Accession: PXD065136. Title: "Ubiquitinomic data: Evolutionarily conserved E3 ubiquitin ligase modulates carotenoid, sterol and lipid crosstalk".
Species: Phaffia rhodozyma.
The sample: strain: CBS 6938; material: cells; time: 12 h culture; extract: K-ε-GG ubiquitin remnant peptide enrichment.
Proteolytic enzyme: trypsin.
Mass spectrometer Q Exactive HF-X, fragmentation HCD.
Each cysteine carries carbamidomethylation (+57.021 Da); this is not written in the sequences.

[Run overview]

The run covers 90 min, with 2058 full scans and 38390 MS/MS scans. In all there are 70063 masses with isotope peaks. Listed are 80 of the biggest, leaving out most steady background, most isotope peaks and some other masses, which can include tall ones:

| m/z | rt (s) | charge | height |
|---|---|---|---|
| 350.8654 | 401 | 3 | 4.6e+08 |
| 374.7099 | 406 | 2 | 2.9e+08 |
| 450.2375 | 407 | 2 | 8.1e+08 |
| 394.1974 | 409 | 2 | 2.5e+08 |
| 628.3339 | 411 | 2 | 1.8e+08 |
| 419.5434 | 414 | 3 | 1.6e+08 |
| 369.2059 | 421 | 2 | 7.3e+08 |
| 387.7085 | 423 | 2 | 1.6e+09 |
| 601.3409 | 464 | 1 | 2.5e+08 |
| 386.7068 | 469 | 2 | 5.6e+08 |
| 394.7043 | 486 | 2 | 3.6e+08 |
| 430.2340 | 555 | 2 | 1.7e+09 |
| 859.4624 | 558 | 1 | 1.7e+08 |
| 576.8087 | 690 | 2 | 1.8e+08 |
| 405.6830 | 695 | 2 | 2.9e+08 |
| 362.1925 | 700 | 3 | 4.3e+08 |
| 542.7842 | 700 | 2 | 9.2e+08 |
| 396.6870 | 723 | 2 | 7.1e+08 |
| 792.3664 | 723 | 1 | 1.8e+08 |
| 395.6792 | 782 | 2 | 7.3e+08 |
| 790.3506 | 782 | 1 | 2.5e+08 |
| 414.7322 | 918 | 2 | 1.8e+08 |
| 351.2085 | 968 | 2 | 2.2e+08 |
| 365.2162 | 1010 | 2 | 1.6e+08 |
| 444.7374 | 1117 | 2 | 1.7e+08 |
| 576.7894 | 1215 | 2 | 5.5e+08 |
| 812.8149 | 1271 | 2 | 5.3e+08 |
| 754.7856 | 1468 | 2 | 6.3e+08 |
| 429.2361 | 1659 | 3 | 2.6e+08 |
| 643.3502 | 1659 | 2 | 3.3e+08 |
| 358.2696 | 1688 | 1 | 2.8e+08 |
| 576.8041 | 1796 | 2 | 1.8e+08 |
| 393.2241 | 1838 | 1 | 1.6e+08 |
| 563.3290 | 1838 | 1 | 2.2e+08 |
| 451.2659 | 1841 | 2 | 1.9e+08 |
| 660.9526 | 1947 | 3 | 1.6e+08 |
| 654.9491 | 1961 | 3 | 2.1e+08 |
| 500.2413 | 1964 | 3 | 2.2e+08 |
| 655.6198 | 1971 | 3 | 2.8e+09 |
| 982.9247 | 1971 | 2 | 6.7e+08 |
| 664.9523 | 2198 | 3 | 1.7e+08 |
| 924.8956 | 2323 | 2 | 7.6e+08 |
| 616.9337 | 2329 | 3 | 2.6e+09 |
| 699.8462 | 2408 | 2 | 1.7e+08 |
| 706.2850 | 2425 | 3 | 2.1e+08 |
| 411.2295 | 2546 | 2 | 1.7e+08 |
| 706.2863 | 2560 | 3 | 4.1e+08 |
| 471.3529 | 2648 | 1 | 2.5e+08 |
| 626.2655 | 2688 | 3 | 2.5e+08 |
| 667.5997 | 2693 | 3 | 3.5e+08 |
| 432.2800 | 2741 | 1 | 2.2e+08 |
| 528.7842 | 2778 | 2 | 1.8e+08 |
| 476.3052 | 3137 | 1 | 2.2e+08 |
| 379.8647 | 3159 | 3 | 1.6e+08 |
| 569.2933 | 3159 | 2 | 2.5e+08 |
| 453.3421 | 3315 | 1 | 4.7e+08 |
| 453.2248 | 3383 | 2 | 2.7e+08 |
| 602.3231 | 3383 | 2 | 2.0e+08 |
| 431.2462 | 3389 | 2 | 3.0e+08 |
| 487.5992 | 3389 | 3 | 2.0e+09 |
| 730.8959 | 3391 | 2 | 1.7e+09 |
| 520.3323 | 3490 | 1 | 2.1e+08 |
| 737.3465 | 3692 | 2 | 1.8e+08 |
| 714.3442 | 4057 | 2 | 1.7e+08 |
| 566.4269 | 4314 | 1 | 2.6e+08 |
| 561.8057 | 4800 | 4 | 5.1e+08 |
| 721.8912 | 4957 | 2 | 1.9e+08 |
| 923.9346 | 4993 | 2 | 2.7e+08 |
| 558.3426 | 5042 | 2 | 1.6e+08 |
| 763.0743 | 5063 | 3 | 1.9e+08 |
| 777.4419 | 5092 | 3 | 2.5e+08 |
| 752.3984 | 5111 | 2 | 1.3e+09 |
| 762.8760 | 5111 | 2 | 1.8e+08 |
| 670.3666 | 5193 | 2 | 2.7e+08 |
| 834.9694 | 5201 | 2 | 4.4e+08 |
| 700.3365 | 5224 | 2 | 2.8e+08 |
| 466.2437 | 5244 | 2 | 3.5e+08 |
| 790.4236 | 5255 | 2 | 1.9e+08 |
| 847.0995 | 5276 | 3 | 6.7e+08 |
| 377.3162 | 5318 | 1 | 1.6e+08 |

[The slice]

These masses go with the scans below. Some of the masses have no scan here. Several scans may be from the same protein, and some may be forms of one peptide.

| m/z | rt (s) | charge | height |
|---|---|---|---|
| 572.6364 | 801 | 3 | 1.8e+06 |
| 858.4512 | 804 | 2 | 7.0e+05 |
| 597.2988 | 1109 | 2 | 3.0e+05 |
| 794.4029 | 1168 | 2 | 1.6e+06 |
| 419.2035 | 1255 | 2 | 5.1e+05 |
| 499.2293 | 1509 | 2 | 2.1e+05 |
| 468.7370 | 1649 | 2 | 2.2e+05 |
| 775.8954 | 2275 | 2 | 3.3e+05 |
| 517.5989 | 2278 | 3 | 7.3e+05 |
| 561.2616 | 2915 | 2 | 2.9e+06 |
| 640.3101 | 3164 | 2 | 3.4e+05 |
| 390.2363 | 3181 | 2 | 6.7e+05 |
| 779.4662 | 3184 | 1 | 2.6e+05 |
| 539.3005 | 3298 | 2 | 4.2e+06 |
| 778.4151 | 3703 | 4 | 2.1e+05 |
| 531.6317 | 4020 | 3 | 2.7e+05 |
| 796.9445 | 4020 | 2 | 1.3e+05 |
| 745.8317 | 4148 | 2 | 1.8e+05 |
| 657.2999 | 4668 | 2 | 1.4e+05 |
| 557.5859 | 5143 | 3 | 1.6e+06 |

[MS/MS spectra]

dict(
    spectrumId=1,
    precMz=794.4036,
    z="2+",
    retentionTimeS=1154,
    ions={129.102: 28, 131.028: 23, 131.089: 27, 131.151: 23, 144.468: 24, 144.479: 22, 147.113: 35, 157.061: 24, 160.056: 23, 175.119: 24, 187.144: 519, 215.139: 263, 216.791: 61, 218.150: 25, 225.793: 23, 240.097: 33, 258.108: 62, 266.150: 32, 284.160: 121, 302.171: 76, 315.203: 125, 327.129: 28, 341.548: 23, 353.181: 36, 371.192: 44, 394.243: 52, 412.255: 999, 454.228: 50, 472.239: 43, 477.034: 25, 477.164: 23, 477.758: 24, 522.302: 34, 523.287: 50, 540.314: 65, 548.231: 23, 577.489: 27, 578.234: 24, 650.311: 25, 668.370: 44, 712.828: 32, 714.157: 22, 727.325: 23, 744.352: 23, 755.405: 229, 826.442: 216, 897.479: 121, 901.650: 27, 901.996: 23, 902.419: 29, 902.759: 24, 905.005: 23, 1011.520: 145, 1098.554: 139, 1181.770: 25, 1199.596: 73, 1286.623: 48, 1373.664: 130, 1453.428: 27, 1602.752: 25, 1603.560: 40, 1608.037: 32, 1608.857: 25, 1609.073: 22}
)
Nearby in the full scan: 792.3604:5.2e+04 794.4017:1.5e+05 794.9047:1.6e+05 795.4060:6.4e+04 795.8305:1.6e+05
Ion assignments:
y1-H2O: 129.10
y1: 147.11
a2: 187.14
b2: 215.14
y2: 218.15
internal PPA: 266.15
b3-H2O: 284.16
b3: 302.17
y3: 315.20
b4-H2O: 371.19
y4-H2O: 394.24
y4: 412.26
b5-H2O: 472.24
y5-NH3: 523.29
y5: 540.31
y6: 668.37
b8-H2O: 744.35
y7: 755.41
y8: 826.44
y9: 897.48
b10-H2O: 902.42
y10: 1011.52
y11: 1098.55
y12: 1199.60
y13: 1286.62
y14: 1373.66
Rank 1: TLSSTSNAASQQPPAK
Match probability: 0.99
From: Uracil-DNA glycosylase (UNG1, A0A0F7SWY2, Phaffia rhodozyma)

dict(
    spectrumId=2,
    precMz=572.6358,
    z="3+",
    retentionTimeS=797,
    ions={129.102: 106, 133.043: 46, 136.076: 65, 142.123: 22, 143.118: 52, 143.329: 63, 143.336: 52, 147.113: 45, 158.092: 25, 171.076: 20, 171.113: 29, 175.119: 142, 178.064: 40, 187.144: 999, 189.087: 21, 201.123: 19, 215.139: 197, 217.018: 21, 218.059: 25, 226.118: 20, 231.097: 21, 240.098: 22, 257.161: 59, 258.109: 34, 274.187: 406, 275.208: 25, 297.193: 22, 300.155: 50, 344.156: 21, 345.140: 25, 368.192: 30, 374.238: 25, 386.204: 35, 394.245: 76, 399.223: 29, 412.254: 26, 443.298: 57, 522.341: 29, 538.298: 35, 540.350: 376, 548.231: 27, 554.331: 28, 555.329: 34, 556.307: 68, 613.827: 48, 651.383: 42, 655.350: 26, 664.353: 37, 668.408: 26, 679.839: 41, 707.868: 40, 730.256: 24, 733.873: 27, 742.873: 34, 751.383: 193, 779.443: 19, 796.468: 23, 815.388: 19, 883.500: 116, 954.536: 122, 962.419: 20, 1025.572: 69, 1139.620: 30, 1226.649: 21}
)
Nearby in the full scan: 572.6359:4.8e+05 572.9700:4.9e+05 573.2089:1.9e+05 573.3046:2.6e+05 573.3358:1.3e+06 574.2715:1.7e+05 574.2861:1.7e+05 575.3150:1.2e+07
Compared with scan 1, the neutral mass is about 128.09 Da heavier. The peaks in common include scan 1's b2 and y1. Moved by the same mass: that scan's y3 to 443.30 (y4 here), y4 to 540.35 (y5 here), y5 to 668.41 (y6 here), y6 to 796.47 (y7 here), y7 to 883.50 (y8 here).
Ion assignments:
y1-H2O: 129.10
y1: 147.11
internal ST-H2O: 171.08
a2: 187.14
internal ST: 189.09
internal LS: 201.12
b2: 215.14
internal QP: 226.12
y2: 275.21
internal PAK: 297.19
internal SQQ: 344.16
internal PPAK: 394.25
y4: 443.30
y5: 540.35
y12^2: 613.83
y6-NH3: 651.38
y13-H2O^2: 655.35
y13^2: 664.35
y6: 668.41
y14^2: 707.87
y15-NH3^2: 742.87
y15^2: 751.38
y7-NH3: 779.44
y7: 796.47
b9-H2O: 815.39
y8: 883.50
y9: 954.54
y10: 1025.57
y11: 1139.62
y12: 1226.65
Rank 1: TLSSTSNAASQQPPAKK
Match probability: 0.99
From: Uracil-DNA glycosylase (UNG1, A0A0F7SWY2, Phaffia rhodozyma)

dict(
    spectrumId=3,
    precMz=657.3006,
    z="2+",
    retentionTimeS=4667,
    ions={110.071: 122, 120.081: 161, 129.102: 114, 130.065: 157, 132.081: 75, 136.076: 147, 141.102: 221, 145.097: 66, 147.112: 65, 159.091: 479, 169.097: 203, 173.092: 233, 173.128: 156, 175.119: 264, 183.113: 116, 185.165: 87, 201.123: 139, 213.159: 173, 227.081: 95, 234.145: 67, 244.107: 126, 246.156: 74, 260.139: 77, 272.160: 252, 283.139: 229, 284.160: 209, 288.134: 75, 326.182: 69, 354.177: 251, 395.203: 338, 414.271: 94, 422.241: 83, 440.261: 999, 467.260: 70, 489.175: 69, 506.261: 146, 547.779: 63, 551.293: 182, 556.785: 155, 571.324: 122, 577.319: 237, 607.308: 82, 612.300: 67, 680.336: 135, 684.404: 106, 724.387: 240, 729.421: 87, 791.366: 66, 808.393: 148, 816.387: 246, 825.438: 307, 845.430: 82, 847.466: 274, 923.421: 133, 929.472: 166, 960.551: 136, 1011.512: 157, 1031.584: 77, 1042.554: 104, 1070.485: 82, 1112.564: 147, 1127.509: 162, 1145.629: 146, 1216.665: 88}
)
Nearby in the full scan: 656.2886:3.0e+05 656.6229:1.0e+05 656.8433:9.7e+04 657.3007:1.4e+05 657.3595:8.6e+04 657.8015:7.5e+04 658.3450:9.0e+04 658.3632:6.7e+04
Ion assignments:
Imm-F: 120.08
Imm-W: 159.09
y1: 175.12
b2: 244.11
y2: 246.16
y5: 551.29
y6: 680.34
y7-NH3: 791.37
y7: 808.39
y8: 923.42
y9: 1070.49
y10: 1127.51
Rank 1: WGFDQEGTFAR
Match probability: 0.99
From: Sugar phosphate phosphatase (A0A0F7SVK7, Phaffia rhodozyma)
Likely also present: TAVLIGFSGTGYK (2+, m/z 657.36): y1 147.11, b2 173.09, b3 272.16, y6 612.30, y8 816.39, y9 929.47, y10 1042.55

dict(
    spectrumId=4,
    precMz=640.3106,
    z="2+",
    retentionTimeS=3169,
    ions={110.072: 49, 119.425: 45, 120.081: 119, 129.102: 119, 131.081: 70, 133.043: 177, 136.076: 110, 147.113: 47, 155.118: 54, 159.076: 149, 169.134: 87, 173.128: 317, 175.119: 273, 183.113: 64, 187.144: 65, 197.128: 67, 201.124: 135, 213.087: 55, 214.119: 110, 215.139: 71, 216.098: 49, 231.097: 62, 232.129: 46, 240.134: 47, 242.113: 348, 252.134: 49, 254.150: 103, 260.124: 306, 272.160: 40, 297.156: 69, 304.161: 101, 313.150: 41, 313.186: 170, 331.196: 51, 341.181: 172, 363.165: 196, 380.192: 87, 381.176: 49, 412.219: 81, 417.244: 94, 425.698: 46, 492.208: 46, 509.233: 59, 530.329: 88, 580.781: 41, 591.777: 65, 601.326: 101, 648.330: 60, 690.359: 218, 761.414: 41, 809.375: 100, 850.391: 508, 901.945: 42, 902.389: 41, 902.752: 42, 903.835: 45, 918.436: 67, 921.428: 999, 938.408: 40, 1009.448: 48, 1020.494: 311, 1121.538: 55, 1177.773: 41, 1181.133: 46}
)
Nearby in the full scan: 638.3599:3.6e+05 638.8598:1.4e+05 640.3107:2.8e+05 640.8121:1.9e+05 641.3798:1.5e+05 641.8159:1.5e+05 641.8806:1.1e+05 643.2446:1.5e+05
Ion assignments:
a2: 131.08
Imm-C(cam): 133.04
b2: 159.08
internal TV-CO: 173.13
y1: 175.12
internal TV-H2O: 183.11
internal TV: 201.12
a3: 232.13
b3-H2O: 242.11
internal TVA-H2O: 254.15
b3: 260.12
internal TVA: 272.16
y2: 304.16
b4-H2O: 341.18
b5-H2O: 412.22
y3: 417.24
y6^2: 425.70
y4: 530.33
y10-H2O^2: 580.78
y5: 690.36
y6: 850.39
y7: 921.43
y8: 1020.49
y9: 1121.54
Rank 1: TGTVACCLIER
Match probability: 0.99
From: phosphatidylinositol-3,4,5-trisphosphate 3-phosphatase (A0A0F7SSR7, Phaffia rhodozyma)

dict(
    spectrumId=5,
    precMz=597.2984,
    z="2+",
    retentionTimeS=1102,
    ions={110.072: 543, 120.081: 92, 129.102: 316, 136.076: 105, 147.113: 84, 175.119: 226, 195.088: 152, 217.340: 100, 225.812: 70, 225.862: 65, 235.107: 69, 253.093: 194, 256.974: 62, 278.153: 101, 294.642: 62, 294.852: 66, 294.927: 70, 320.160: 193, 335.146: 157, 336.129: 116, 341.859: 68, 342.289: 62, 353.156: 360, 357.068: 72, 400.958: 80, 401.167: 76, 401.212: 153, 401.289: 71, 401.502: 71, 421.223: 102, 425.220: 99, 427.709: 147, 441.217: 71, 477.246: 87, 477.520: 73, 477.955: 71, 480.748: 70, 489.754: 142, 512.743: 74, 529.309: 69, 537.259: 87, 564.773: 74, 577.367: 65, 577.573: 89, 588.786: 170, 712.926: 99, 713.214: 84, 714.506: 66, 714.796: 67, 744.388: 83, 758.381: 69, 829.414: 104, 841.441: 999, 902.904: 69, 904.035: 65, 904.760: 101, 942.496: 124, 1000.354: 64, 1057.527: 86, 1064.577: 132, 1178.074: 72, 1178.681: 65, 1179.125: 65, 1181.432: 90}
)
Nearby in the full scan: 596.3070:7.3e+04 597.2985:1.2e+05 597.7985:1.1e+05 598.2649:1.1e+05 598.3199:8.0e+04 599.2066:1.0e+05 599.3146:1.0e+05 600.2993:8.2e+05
Ion assignments:
Imm-H: 110.07
y1: 175.12
b3-H2O: 335.15
b3-NH3: 336.13
b3: 353.16
y3: 401.21
y7^2: 421.22
y8-H2O^2: 480.75
y8^2: 489.75
prec-NH3^2: 588.79
y6: 744.39
y7: 841.44
Rank 1: TNHPTLEPER
Match probability: 0.99
From: Polynucleotide kinase 3' phosphatase (A0A0F7SN61, Phaffia rhodozyma)

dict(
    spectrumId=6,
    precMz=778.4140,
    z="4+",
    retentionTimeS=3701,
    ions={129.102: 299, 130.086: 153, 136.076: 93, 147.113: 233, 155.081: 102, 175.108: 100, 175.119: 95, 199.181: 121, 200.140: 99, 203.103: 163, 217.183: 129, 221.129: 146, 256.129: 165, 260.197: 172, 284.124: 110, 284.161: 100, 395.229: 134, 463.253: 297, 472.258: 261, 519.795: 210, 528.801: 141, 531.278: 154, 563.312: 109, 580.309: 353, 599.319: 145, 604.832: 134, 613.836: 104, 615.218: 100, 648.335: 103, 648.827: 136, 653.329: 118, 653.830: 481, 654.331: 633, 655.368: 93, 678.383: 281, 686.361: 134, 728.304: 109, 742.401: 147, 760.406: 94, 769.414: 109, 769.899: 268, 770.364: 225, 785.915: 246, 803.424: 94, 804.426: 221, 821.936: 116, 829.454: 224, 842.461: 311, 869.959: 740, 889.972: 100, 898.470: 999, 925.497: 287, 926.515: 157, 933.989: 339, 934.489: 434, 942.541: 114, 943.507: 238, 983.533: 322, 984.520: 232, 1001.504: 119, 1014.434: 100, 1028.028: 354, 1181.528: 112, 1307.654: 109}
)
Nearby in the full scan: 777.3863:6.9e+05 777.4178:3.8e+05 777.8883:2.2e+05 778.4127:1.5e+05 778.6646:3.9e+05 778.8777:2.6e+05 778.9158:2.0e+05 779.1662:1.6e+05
Ion assignments:
y1-H2O: 129.10
y1-NH3: 130.09
y1: 147.11
internal GP: 155.08
a2: 175.11
internal AK: 200.14
b2: 203.10
b3-H2O: 256.13
internal PSV: 284.16
y3: 395.23
b9-H2O^2: 463.25
b9^2: 472.26
b10-H2O^2: 519.80
b10^2: 528.80
b5: 531.28
y17^3: 580.31
y18^3: 599.32
b12-H2O^2: 613.84
y12^2: 655.37
y6: 678.38
y14^2: 742.40
y15^2: 785.92
b8: 842.46
y17^2: 869.96
y18^2: 898.47
b9-H2O: 925.50
y19^2: 933.99
y19^2 13C: 934.49
b9: 943.51
y9: 983.53
y20^2: 984.52
y21^2: 1028.03
Rank 1: TTAKEPTLTLSTAGPASSSPTKPHAPSVFTK
Match probability: 0.99
From: Uracil-DNA glycosylase (UNG1, A0A0F7SWY2, Phaffia rhodozyma)

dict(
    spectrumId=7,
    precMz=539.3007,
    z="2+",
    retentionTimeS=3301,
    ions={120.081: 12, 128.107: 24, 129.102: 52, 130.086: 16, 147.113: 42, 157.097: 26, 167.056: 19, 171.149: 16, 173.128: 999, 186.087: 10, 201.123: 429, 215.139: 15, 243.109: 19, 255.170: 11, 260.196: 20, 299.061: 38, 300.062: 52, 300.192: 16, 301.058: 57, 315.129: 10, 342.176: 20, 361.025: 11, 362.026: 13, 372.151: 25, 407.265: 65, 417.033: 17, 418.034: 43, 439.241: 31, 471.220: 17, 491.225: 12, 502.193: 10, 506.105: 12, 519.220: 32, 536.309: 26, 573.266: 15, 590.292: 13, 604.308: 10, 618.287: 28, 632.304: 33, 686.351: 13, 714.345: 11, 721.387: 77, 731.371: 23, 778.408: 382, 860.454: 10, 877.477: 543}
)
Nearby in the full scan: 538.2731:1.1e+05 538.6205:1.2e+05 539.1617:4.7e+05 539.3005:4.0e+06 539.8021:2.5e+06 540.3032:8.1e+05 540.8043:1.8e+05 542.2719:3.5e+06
Ion assignments:
Imm-F: 120.08
y1-H2O: 129.10
y1-NH3: 130.09
y1: 147.11
internal VG: 157.10
a2: 173.13
internal GQ: 186.09
b2: 201.12
internal GGQ: 243.11
y2: 260.20
b3: 300.19
internal GQE: 315.13
internal VGGQ: 342.18
internal GGQE: 372.15
y3: 407.27
y8^2: 439.24
y4: 536.31
y6: 721.39
y7: 778.41
y8-NH3: 860.45
y8: 877.48
Rank 1: TVVGGQEFLK
Match probability: 0.99
From: Uracil-DNA glycosylase (UNG1, A0A0F7SWY2, Phaffia rhodozyma)

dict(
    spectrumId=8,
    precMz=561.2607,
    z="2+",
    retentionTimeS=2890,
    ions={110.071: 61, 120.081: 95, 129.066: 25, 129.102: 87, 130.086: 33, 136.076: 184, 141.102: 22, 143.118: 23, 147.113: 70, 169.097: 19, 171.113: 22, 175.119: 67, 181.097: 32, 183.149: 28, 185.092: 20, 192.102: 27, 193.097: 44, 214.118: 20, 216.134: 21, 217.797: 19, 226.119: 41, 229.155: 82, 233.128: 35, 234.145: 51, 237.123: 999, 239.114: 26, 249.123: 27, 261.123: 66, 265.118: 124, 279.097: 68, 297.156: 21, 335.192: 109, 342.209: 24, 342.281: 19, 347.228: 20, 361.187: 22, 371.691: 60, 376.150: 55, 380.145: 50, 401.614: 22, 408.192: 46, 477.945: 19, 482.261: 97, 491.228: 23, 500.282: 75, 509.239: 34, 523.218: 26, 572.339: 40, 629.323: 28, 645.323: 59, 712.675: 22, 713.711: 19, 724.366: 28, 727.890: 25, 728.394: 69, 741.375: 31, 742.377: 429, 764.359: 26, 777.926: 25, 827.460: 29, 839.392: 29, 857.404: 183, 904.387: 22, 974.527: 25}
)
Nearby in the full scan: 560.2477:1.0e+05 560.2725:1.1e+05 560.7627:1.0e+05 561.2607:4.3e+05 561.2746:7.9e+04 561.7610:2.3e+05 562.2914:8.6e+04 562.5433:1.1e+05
Ion assignments:
Imm-F: 120.08
y1-H2O: 129.10
y1-NH3: 130.09
Imm-Y: 136.08
y1: 147.11
y2-H2O: 216.13
internal PY-CO: 233.13
y2: 234.15
a2: 237.12
internal FT: 249.12
internal PY: 261.12
b2: 265.12
internal YD: 279.10
y3: 335.19
y6^2: 371.69
internal YDP: 376.15
b3: 380.15
internal PYF: 408.19
y4: 482.26
internal PYFT: 509.24
internal DPYF: 523.22
y5: 645.32
y6-H2O: 724.37
y6: 742.38
y7-H2O: 839.39
y7: 857.40
Rank 1: TYDPYFTSK
Match probability: 0.99
From: Sugar phosphate phosphatase (A0A0F7SVK7, Phaffia rhodozyma)

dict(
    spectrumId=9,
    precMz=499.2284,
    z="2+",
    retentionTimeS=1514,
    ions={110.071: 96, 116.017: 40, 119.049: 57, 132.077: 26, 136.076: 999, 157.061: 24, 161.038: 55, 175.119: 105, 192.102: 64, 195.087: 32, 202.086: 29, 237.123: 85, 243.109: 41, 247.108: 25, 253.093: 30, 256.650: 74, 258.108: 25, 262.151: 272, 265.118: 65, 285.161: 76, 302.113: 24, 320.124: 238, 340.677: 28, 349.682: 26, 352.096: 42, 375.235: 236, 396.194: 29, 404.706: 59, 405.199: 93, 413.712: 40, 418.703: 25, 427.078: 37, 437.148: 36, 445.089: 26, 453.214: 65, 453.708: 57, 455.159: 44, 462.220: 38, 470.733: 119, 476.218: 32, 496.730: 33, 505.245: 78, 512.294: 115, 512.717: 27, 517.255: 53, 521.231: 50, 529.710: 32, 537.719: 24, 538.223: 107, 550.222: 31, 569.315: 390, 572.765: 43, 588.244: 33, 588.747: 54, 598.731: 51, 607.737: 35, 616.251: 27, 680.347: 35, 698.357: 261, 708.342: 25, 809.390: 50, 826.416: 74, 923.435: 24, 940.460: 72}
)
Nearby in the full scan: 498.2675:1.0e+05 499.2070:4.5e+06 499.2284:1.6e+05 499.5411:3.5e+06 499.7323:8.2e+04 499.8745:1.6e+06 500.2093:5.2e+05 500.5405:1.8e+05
Ion assignments: none
Rank 1: unassigned

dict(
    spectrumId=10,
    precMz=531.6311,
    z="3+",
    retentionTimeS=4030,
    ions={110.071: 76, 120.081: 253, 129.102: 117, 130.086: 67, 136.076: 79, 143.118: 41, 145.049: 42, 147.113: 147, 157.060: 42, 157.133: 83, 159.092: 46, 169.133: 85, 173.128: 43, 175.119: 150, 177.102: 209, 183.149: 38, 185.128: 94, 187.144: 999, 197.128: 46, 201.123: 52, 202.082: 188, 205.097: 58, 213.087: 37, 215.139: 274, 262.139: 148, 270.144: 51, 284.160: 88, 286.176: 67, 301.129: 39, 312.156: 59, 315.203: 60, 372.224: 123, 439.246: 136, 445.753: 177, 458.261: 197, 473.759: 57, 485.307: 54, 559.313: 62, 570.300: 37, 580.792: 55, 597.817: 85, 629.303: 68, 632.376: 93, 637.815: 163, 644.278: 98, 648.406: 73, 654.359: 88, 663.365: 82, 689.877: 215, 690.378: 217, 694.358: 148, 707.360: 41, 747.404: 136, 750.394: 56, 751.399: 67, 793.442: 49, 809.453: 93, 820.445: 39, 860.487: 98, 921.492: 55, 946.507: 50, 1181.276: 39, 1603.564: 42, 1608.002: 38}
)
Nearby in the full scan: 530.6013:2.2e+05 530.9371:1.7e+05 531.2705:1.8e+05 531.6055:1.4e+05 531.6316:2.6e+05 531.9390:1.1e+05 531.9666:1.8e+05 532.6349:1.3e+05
Ion assignments:
Imm-H: 110.07
Imm-F: 120.08
y1-H2O: 129.10
y1-NH3: 130.09
y1: 147.11
internal LA-CO: 157.13
internal LA: 185.13
a2: 187.14
b2-H2O: 197.13
b2: 215.14
y2: 262.14
b3: 286.18
internal PVD: 312.16
y4: 458.26
y8^2: 473.76
y5: 559.31
y10^2: 597.82
y11^2: 654.36
y12^2: 689.88
y12^2 13C: 690.38
y7: 809.45
b8: 921.49
y8: 946.51
Rank 1: TLALFTHHLTPVDK
Match probability: 0.99
From: phosphatidylinositol-3,4,5-trisphosphate 3-phosphatase (A0A0F7SSR7, Phaffia rhodozyma)

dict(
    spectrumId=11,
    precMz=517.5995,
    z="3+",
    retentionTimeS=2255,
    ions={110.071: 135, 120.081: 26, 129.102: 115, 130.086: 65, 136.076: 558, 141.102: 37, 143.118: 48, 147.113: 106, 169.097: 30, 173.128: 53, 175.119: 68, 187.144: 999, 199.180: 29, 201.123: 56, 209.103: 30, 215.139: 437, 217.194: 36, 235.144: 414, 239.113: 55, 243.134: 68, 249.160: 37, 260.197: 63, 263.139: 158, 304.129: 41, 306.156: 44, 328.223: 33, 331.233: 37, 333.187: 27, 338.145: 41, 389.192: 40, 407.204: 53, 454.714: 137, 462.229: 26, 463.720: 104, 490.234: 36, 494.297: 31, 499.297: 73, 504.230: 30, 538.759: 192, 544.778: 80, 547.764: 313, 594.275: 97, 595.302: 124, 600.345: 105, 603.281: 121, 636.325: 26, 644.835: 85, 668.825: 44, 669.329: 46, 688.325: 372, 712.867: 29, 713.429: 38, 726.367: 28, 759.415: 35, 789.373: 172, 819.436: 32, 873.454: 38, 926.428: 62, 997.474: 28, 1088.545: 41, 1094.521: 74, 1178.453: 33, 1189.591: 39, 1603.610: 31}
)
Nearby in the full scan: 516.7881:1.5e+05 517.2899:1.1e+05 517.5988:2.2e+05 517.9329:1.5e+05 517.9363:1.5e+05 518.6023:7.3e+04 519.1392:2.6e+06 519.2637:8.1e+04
Ion assignments:
Imm-H: 110.07
internal PA-CO: 141.10
internal PA: 169.10
y1: 175.12
a2: 187.14
internal AH: 209.10
b2: 215.14
internal HT: 239.11
internal LE: 243.13
internal PAH: 306.16
b3: 328.22
y3: 333.19
internal PAHT: 407.20
y8-H2O^2: 454.71
y4: 462.23
y8^2: 463.72
y9-H2O^2: 490.23
y10-H2O^2: 538.76
y10^2: 547.76
y11-H2O^2: 603.28
y12^2: 668.83
y12^2 13C: 669.33
y6: 688.33
y7: 789.37
y8: 926.43
y9: 997.47
y10: 1094.52
Rank 1: TLLEPAHTPEESAR
Match probability: 0.99
From: Bud site selection-related protein (A0A0F7ST03, Phaffia rhodozyma)

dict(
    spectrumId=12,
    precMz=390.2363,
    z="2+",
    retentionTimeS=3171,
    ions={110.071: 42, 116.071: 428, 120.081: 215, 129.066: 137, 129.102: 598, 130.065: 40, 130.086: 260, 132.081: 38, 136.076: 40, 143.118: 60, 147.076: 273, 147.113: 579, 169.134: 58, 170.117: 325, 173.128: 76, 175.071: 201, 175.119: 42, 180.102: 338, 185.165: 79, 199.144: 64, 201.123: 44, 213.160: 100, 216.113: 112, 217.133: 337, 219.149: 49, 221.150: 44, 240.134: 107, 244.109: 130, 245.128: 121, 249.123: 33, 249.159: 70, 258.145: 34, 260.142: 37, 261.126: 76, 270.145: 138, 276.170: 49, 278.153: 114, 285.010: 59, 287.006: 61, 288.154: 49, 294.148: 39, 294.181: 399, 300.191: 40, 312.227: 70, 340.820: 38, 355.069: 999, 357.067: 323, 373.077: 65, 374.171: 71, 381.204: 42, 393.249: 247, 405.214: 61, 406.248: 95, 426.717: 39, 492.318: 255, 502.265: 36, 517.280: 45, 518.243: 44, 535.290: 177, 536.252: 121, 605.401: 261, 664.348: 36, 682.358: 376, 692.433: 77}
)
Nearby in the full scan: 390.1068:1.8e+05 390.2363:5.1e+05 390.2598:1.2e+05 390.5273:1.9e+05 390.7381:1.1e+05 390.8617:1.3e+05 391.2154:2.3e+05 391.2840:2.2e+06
Ion assignments:
Imm-F: 120.08
y1-H2O: 129.10
y1-NH3: 130.09
a2: 147.08
y1: 147.11
b2: 175.07
b3-H2O: 270.15
y2-H2O: 276.17
b3: 288.15
y2: 294.18
internal SLV: 300.19
internal LVV: 312.23
y3: 393.25
y4: 492.32
y5: 605.40
y6: 692.43
Rank 1: SSLVVFK
Match probability: 0.99
From: Sugar phosphate phosphatase (A0A0F7SVK7, Phaffia rhodozyma)

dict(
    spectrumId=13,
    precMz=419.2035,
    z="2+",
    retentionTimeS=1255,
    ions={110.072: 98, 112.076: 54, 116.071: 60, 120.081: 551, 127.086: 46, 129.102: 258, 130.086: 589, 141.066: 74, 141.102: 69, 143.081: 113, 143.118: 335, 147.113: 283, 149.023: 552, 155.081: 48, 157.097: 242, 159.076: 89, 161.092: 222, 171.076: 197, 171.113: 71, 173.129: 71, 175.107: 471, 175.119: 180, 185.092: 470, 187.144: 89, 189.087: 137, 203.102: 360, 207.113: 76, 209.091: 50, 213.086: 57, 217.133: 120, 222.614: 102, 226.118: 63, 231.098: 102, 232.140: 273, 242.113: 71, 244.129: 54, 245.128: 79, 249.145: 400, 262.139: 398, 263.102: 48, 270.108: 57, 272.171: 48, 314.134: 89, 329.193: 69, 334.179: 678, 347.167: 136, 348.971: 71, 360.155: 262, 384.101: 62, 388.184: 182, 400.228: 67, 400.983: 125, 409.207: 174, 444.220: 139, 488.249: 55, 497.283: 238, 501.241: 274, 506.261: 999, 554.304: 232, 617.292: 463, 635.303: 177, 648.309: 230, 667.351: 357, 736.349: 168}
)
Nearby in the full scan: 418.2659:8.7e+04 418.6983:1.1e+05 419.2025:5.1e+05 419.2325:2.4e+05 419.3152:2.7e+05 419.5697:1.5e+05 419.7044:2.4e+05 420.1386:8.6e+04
Ion assignments:
Imm-F: 120.08
y1-H2O: 129.10
y1-NH3: 130.09
y1: 147.11
a2: 175.11
b2-H2O: 185.09
b2: 203.10
internal TE-H2O: 213.09
internal PF-CO: 217.13
internal TE: 231.10
y2-H2O: 244.13
internal PF: 245.13
y2: 262.14
internal FD: 263.10
b3-H2O: 314.13
internal PFD: 360.16
y3: 409.21
y4-H2O: 488.25
y4: 506.26
y5-H2O: 617.29
y5: 635.30
y6: 736.35
Rank 1: TTEPFDK
Match probability: 0.98
From: Sugar phosphate phosphatase (A0A0F7SVK7, Phaffia rhodozyma)

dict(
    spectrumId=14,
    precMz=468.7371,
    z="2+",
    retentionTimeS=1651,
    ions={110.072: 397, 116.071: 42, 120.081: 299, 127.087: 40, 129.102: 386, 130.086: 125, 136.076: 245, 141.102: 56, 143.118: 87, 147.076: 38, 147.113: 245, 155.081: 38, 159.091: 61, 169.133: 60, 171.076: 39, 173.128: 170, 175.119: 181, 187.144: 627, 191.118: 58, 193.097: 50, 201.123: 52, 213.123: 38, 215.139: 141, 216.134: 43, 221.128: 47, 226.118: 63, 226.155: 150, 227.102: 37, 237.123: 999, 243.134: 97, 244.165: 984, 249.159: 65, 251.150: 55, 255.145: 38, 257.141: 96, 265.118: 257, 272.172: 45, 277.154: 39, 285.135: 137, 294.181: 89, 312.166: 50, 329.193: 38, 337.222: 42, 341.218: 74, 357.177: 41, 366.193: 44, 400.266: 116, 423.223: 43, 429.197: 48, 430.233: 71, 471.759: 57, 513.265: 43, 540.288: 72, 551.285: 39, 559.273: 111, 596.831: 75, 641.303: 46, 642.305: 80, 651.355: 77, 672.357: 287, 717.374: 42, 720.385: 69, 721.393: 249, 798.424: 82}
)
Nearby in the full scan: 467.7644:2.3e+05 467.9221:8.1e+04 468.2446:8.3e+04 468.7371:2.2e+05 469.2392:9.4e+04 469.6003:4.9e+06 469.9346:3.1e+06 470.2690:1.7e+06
Ion assignments:
y1-H2O: 129.10
y1-NH3: 130.09
Imm-Y: 136.08
y1: 147.11
y2-H2O: 226.16
a2: 237.12
y2: 244.17
b2: 265.12
internal LEAD: 429.20
y4: 430.23
y5: 559.27
y6: 672.36
Rank 1: TYLEADPK
Match probability: 0.99
From: phosphatidylinositol-3,4,5-trisphosphate 3-phosphatase (A0A0F7SSR7, Phaffia rhodozyma)

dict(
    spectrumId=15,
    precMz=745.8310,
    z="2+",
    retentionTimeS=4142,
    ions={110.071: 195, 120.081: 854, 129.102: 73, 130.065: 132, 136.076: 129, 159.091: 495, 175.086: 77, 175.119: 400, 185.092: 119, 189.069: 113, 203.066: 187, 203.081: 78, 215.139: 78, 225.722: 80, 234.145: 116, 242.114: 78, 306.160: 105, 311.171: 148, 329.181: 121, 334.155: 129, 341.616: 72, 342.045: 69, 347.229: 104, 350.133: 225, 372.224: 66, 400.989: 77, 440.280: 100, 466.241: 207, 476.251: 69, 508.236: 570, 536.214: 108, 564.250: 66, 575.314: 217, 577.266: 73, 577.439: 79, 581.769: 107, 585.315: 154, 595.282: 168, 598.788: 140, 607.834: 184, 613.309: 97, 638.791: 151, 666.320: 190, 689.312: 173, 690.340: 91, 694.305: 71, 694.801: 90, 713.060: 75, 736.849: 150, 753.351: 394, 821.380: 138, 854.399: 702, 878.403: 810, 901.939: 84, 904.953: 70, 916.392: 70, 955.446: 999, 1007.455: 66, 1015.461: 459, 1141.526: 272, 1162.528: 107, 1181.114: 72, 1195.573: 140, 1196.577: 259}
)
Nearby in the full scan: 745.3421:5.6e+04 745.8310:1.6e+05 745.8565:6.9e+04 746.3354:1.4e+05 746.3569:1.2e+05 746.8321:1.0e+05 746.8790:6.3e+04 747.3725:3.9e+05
Ion assignments:
Imm-F: 120.08
Imm-Y: 136.08
Imm-W: 159.09
y1: 175.12
b2: 203.07
internal FW-CO: 306.16
internal FW: 334.16
b3: 350.13
y3: 466.24
b4: 536.21
y4: 595.28
y5: 666.32
y6: 753.35
y7: 854.40
y8: 955.45
y9: 1141.53
Rank 1: SDFWTTSAEYQR
Match probability: 0.99
From: Sugar phosphate phosphatase (A0A0F7SVK7, Phaffia rhodozyma)

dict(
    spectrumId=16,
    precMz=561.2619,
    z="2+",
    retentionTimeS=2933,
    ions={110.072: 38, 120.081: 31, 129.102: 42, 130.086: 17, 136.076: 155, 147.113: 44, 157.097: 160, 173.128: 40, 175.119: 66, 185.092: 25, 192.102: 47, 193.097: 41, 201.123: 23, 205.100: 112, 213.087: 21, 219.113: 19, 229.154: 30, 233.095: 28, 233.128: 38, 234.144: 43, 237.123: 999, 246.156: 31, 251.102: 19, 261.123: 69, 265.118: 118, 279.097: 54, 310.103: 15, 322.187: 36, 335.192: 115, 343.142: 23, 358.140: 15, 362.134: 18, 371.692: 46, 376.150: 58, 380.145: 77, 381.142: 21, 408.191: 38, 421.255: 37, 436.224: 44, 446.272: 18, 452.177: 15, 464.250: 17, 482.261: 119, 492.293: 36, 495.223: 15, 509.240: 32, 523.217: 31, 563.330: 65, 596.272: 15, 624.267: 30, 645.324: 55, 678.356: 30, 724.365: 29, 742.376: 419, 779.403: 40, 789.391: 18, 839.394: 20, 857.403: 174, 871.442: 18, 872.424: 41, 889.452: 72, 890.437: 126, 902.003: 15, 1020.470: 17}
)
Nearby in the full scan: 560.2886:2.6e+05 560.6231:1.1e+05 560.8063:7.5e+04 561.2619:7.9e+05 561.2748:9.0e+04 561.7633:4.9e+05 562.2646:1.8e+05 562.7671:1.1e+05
The same precursor as scan 8. The peaks in common include that scan's y1, y2, y3, y4, y5, y6, y6^2 and y7.
Ion assignments:
Imm-F: 120.08
y1-H2O: 129.10
y1-NH3: 130.09
Imm-Y: 136.08
y1: 147.11
internal DP-CO: 185.09
internal DP: 213.09
internal PY-CO: 233.13
y2: 234.14
a2: 237.12
internal YD-CO: 251.10
internal PY: 261.12
b2: 265.12
internal YD: 279.10
y3: 335.19
b3-H2O: 362.13
y6^2: 371.69
internal YDP: 376.15
b3: 380.15
internal PYF: 408.19
y4-H2O: 464.25
y4: 482.26
internal PYFT: 509.24
internal DPYF: 523.22
internal PYFTS: 596.27
y5: 645.32
y6-H2O: 724.37
y6: 742.38
y7-H2O: 839.39
y7: 857.40
y8: 1020.47
Rank 1: TYDPYFTSK
Match probability: 0.99
From: Sugar phosphate phosphatase (A0A0F7SVK7, Phaffia rhodozyma)

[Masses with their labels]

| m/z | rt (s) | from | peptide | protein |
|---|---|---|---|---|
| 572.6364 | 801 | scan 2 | TLSSTSNAASQQPPAKK | UNG1 |
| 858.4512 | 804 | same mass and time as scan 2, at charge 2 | TLSSTSNAASQQPPAKK | UNG1 |
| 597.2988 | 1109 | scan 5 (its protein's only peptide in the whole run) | TNHPTLEPER | Polynucleotide kinase 3' phosphatase (A0A0F7SN61) (rests on one peptide) |
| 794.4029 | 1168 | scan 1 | TLSSTSNAASQQPPAK | UNG1 |
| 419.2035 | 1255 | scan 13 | TTEPFDK | Sugar phosphate phosphatase (A0A0F7SVK7) |
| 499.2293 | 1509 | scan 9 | not assigned | - |
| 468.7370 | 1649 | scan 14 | TYLEADPK | phosphatidylinositol-3,4,5-trisphosphate 3-phosphatase (A0A0F7SSR7) |
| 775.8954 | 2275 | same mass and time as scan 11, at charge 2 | TLLEPAHTPEESAR | Bud site selection-related protein (A0A0F7ST03) |
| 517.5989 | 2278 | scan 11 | TLLEPAHTPEESAR | Bud site selection-related protein (A0A0F7ST03) |
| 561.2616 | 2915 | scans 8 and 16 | TYDPYFTSK | Sugar phosphate phosphatase (A0A0F7SVK7) |
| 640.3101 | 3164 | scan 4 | TGTVACCLIER | phosphatidylinositol-3,4,5-trisphosphate 3-phosphatase (A0A0F7SSR7) |
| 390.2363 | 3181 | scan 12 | SSLVVFK | Sugar phosphate phosphatase (A0A0F7SVK7) |
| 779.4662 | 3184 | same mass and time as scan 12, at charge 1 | SSLVVFK | Sugar phosphate phosphatase (A0A0F7SVK7) |
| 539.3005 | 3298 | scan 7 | TVVGGQEFLK | UNG1 |
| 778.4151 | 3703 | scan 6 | TTAKEPTLTLSTAGPASSSPTKPHAPSVFTK | UNG1 |
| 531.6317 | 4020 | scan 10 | TLALFTHHLTPVDK | phosphatidylinositol-3,4,5-trisphosphate 3-phosphatase (A0A0F7SSR7) |
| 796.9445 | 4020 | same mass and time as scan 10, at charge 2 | TLALFTHHLTPVDK | phosphatidylinositol-3,4,5-trisphosphate 3-phosphatase (A0A0F7SSR7) |
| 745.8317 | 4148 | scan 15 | SDFWTTSAEYQR | Sugar phosphate phosphatase (A0A0F7SVK7) |
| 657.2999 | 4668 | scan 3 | WGFDQEGTFAR | Sugar phosphate phosphatase (A0A0F7SVK7) |
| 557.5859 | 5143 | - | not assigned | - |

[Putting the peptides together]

- Scans 1, 2, 6 and 7: 4 peptides of Uracil-DNA glycosylase (UNG1, A0A0F7SWY2, Phaffia rhodozyma). These scans cover residues 6-22, 45-75 and 124-133 of its 367 residues.
- Scans 3, 8, 12, 13, 15 and 16: 5 peptides of Sugar phosphate phosphatase (A0A0F7SVK7, Phaffia rhodozyma). These scans cover residues 11-21, 133-141, 352-363, 381-387 and 403-409 of its 464 residues.
- Scans 4, 10 and 14: 3 peptides of phosphatidylinositol-3,4,5-trisphosphate 3-phosphatase (A0A0F7SSR7, Phaffia rhodozyma). These scans cover residues 116-123, 137-147 and 421-434 of its 635 residues.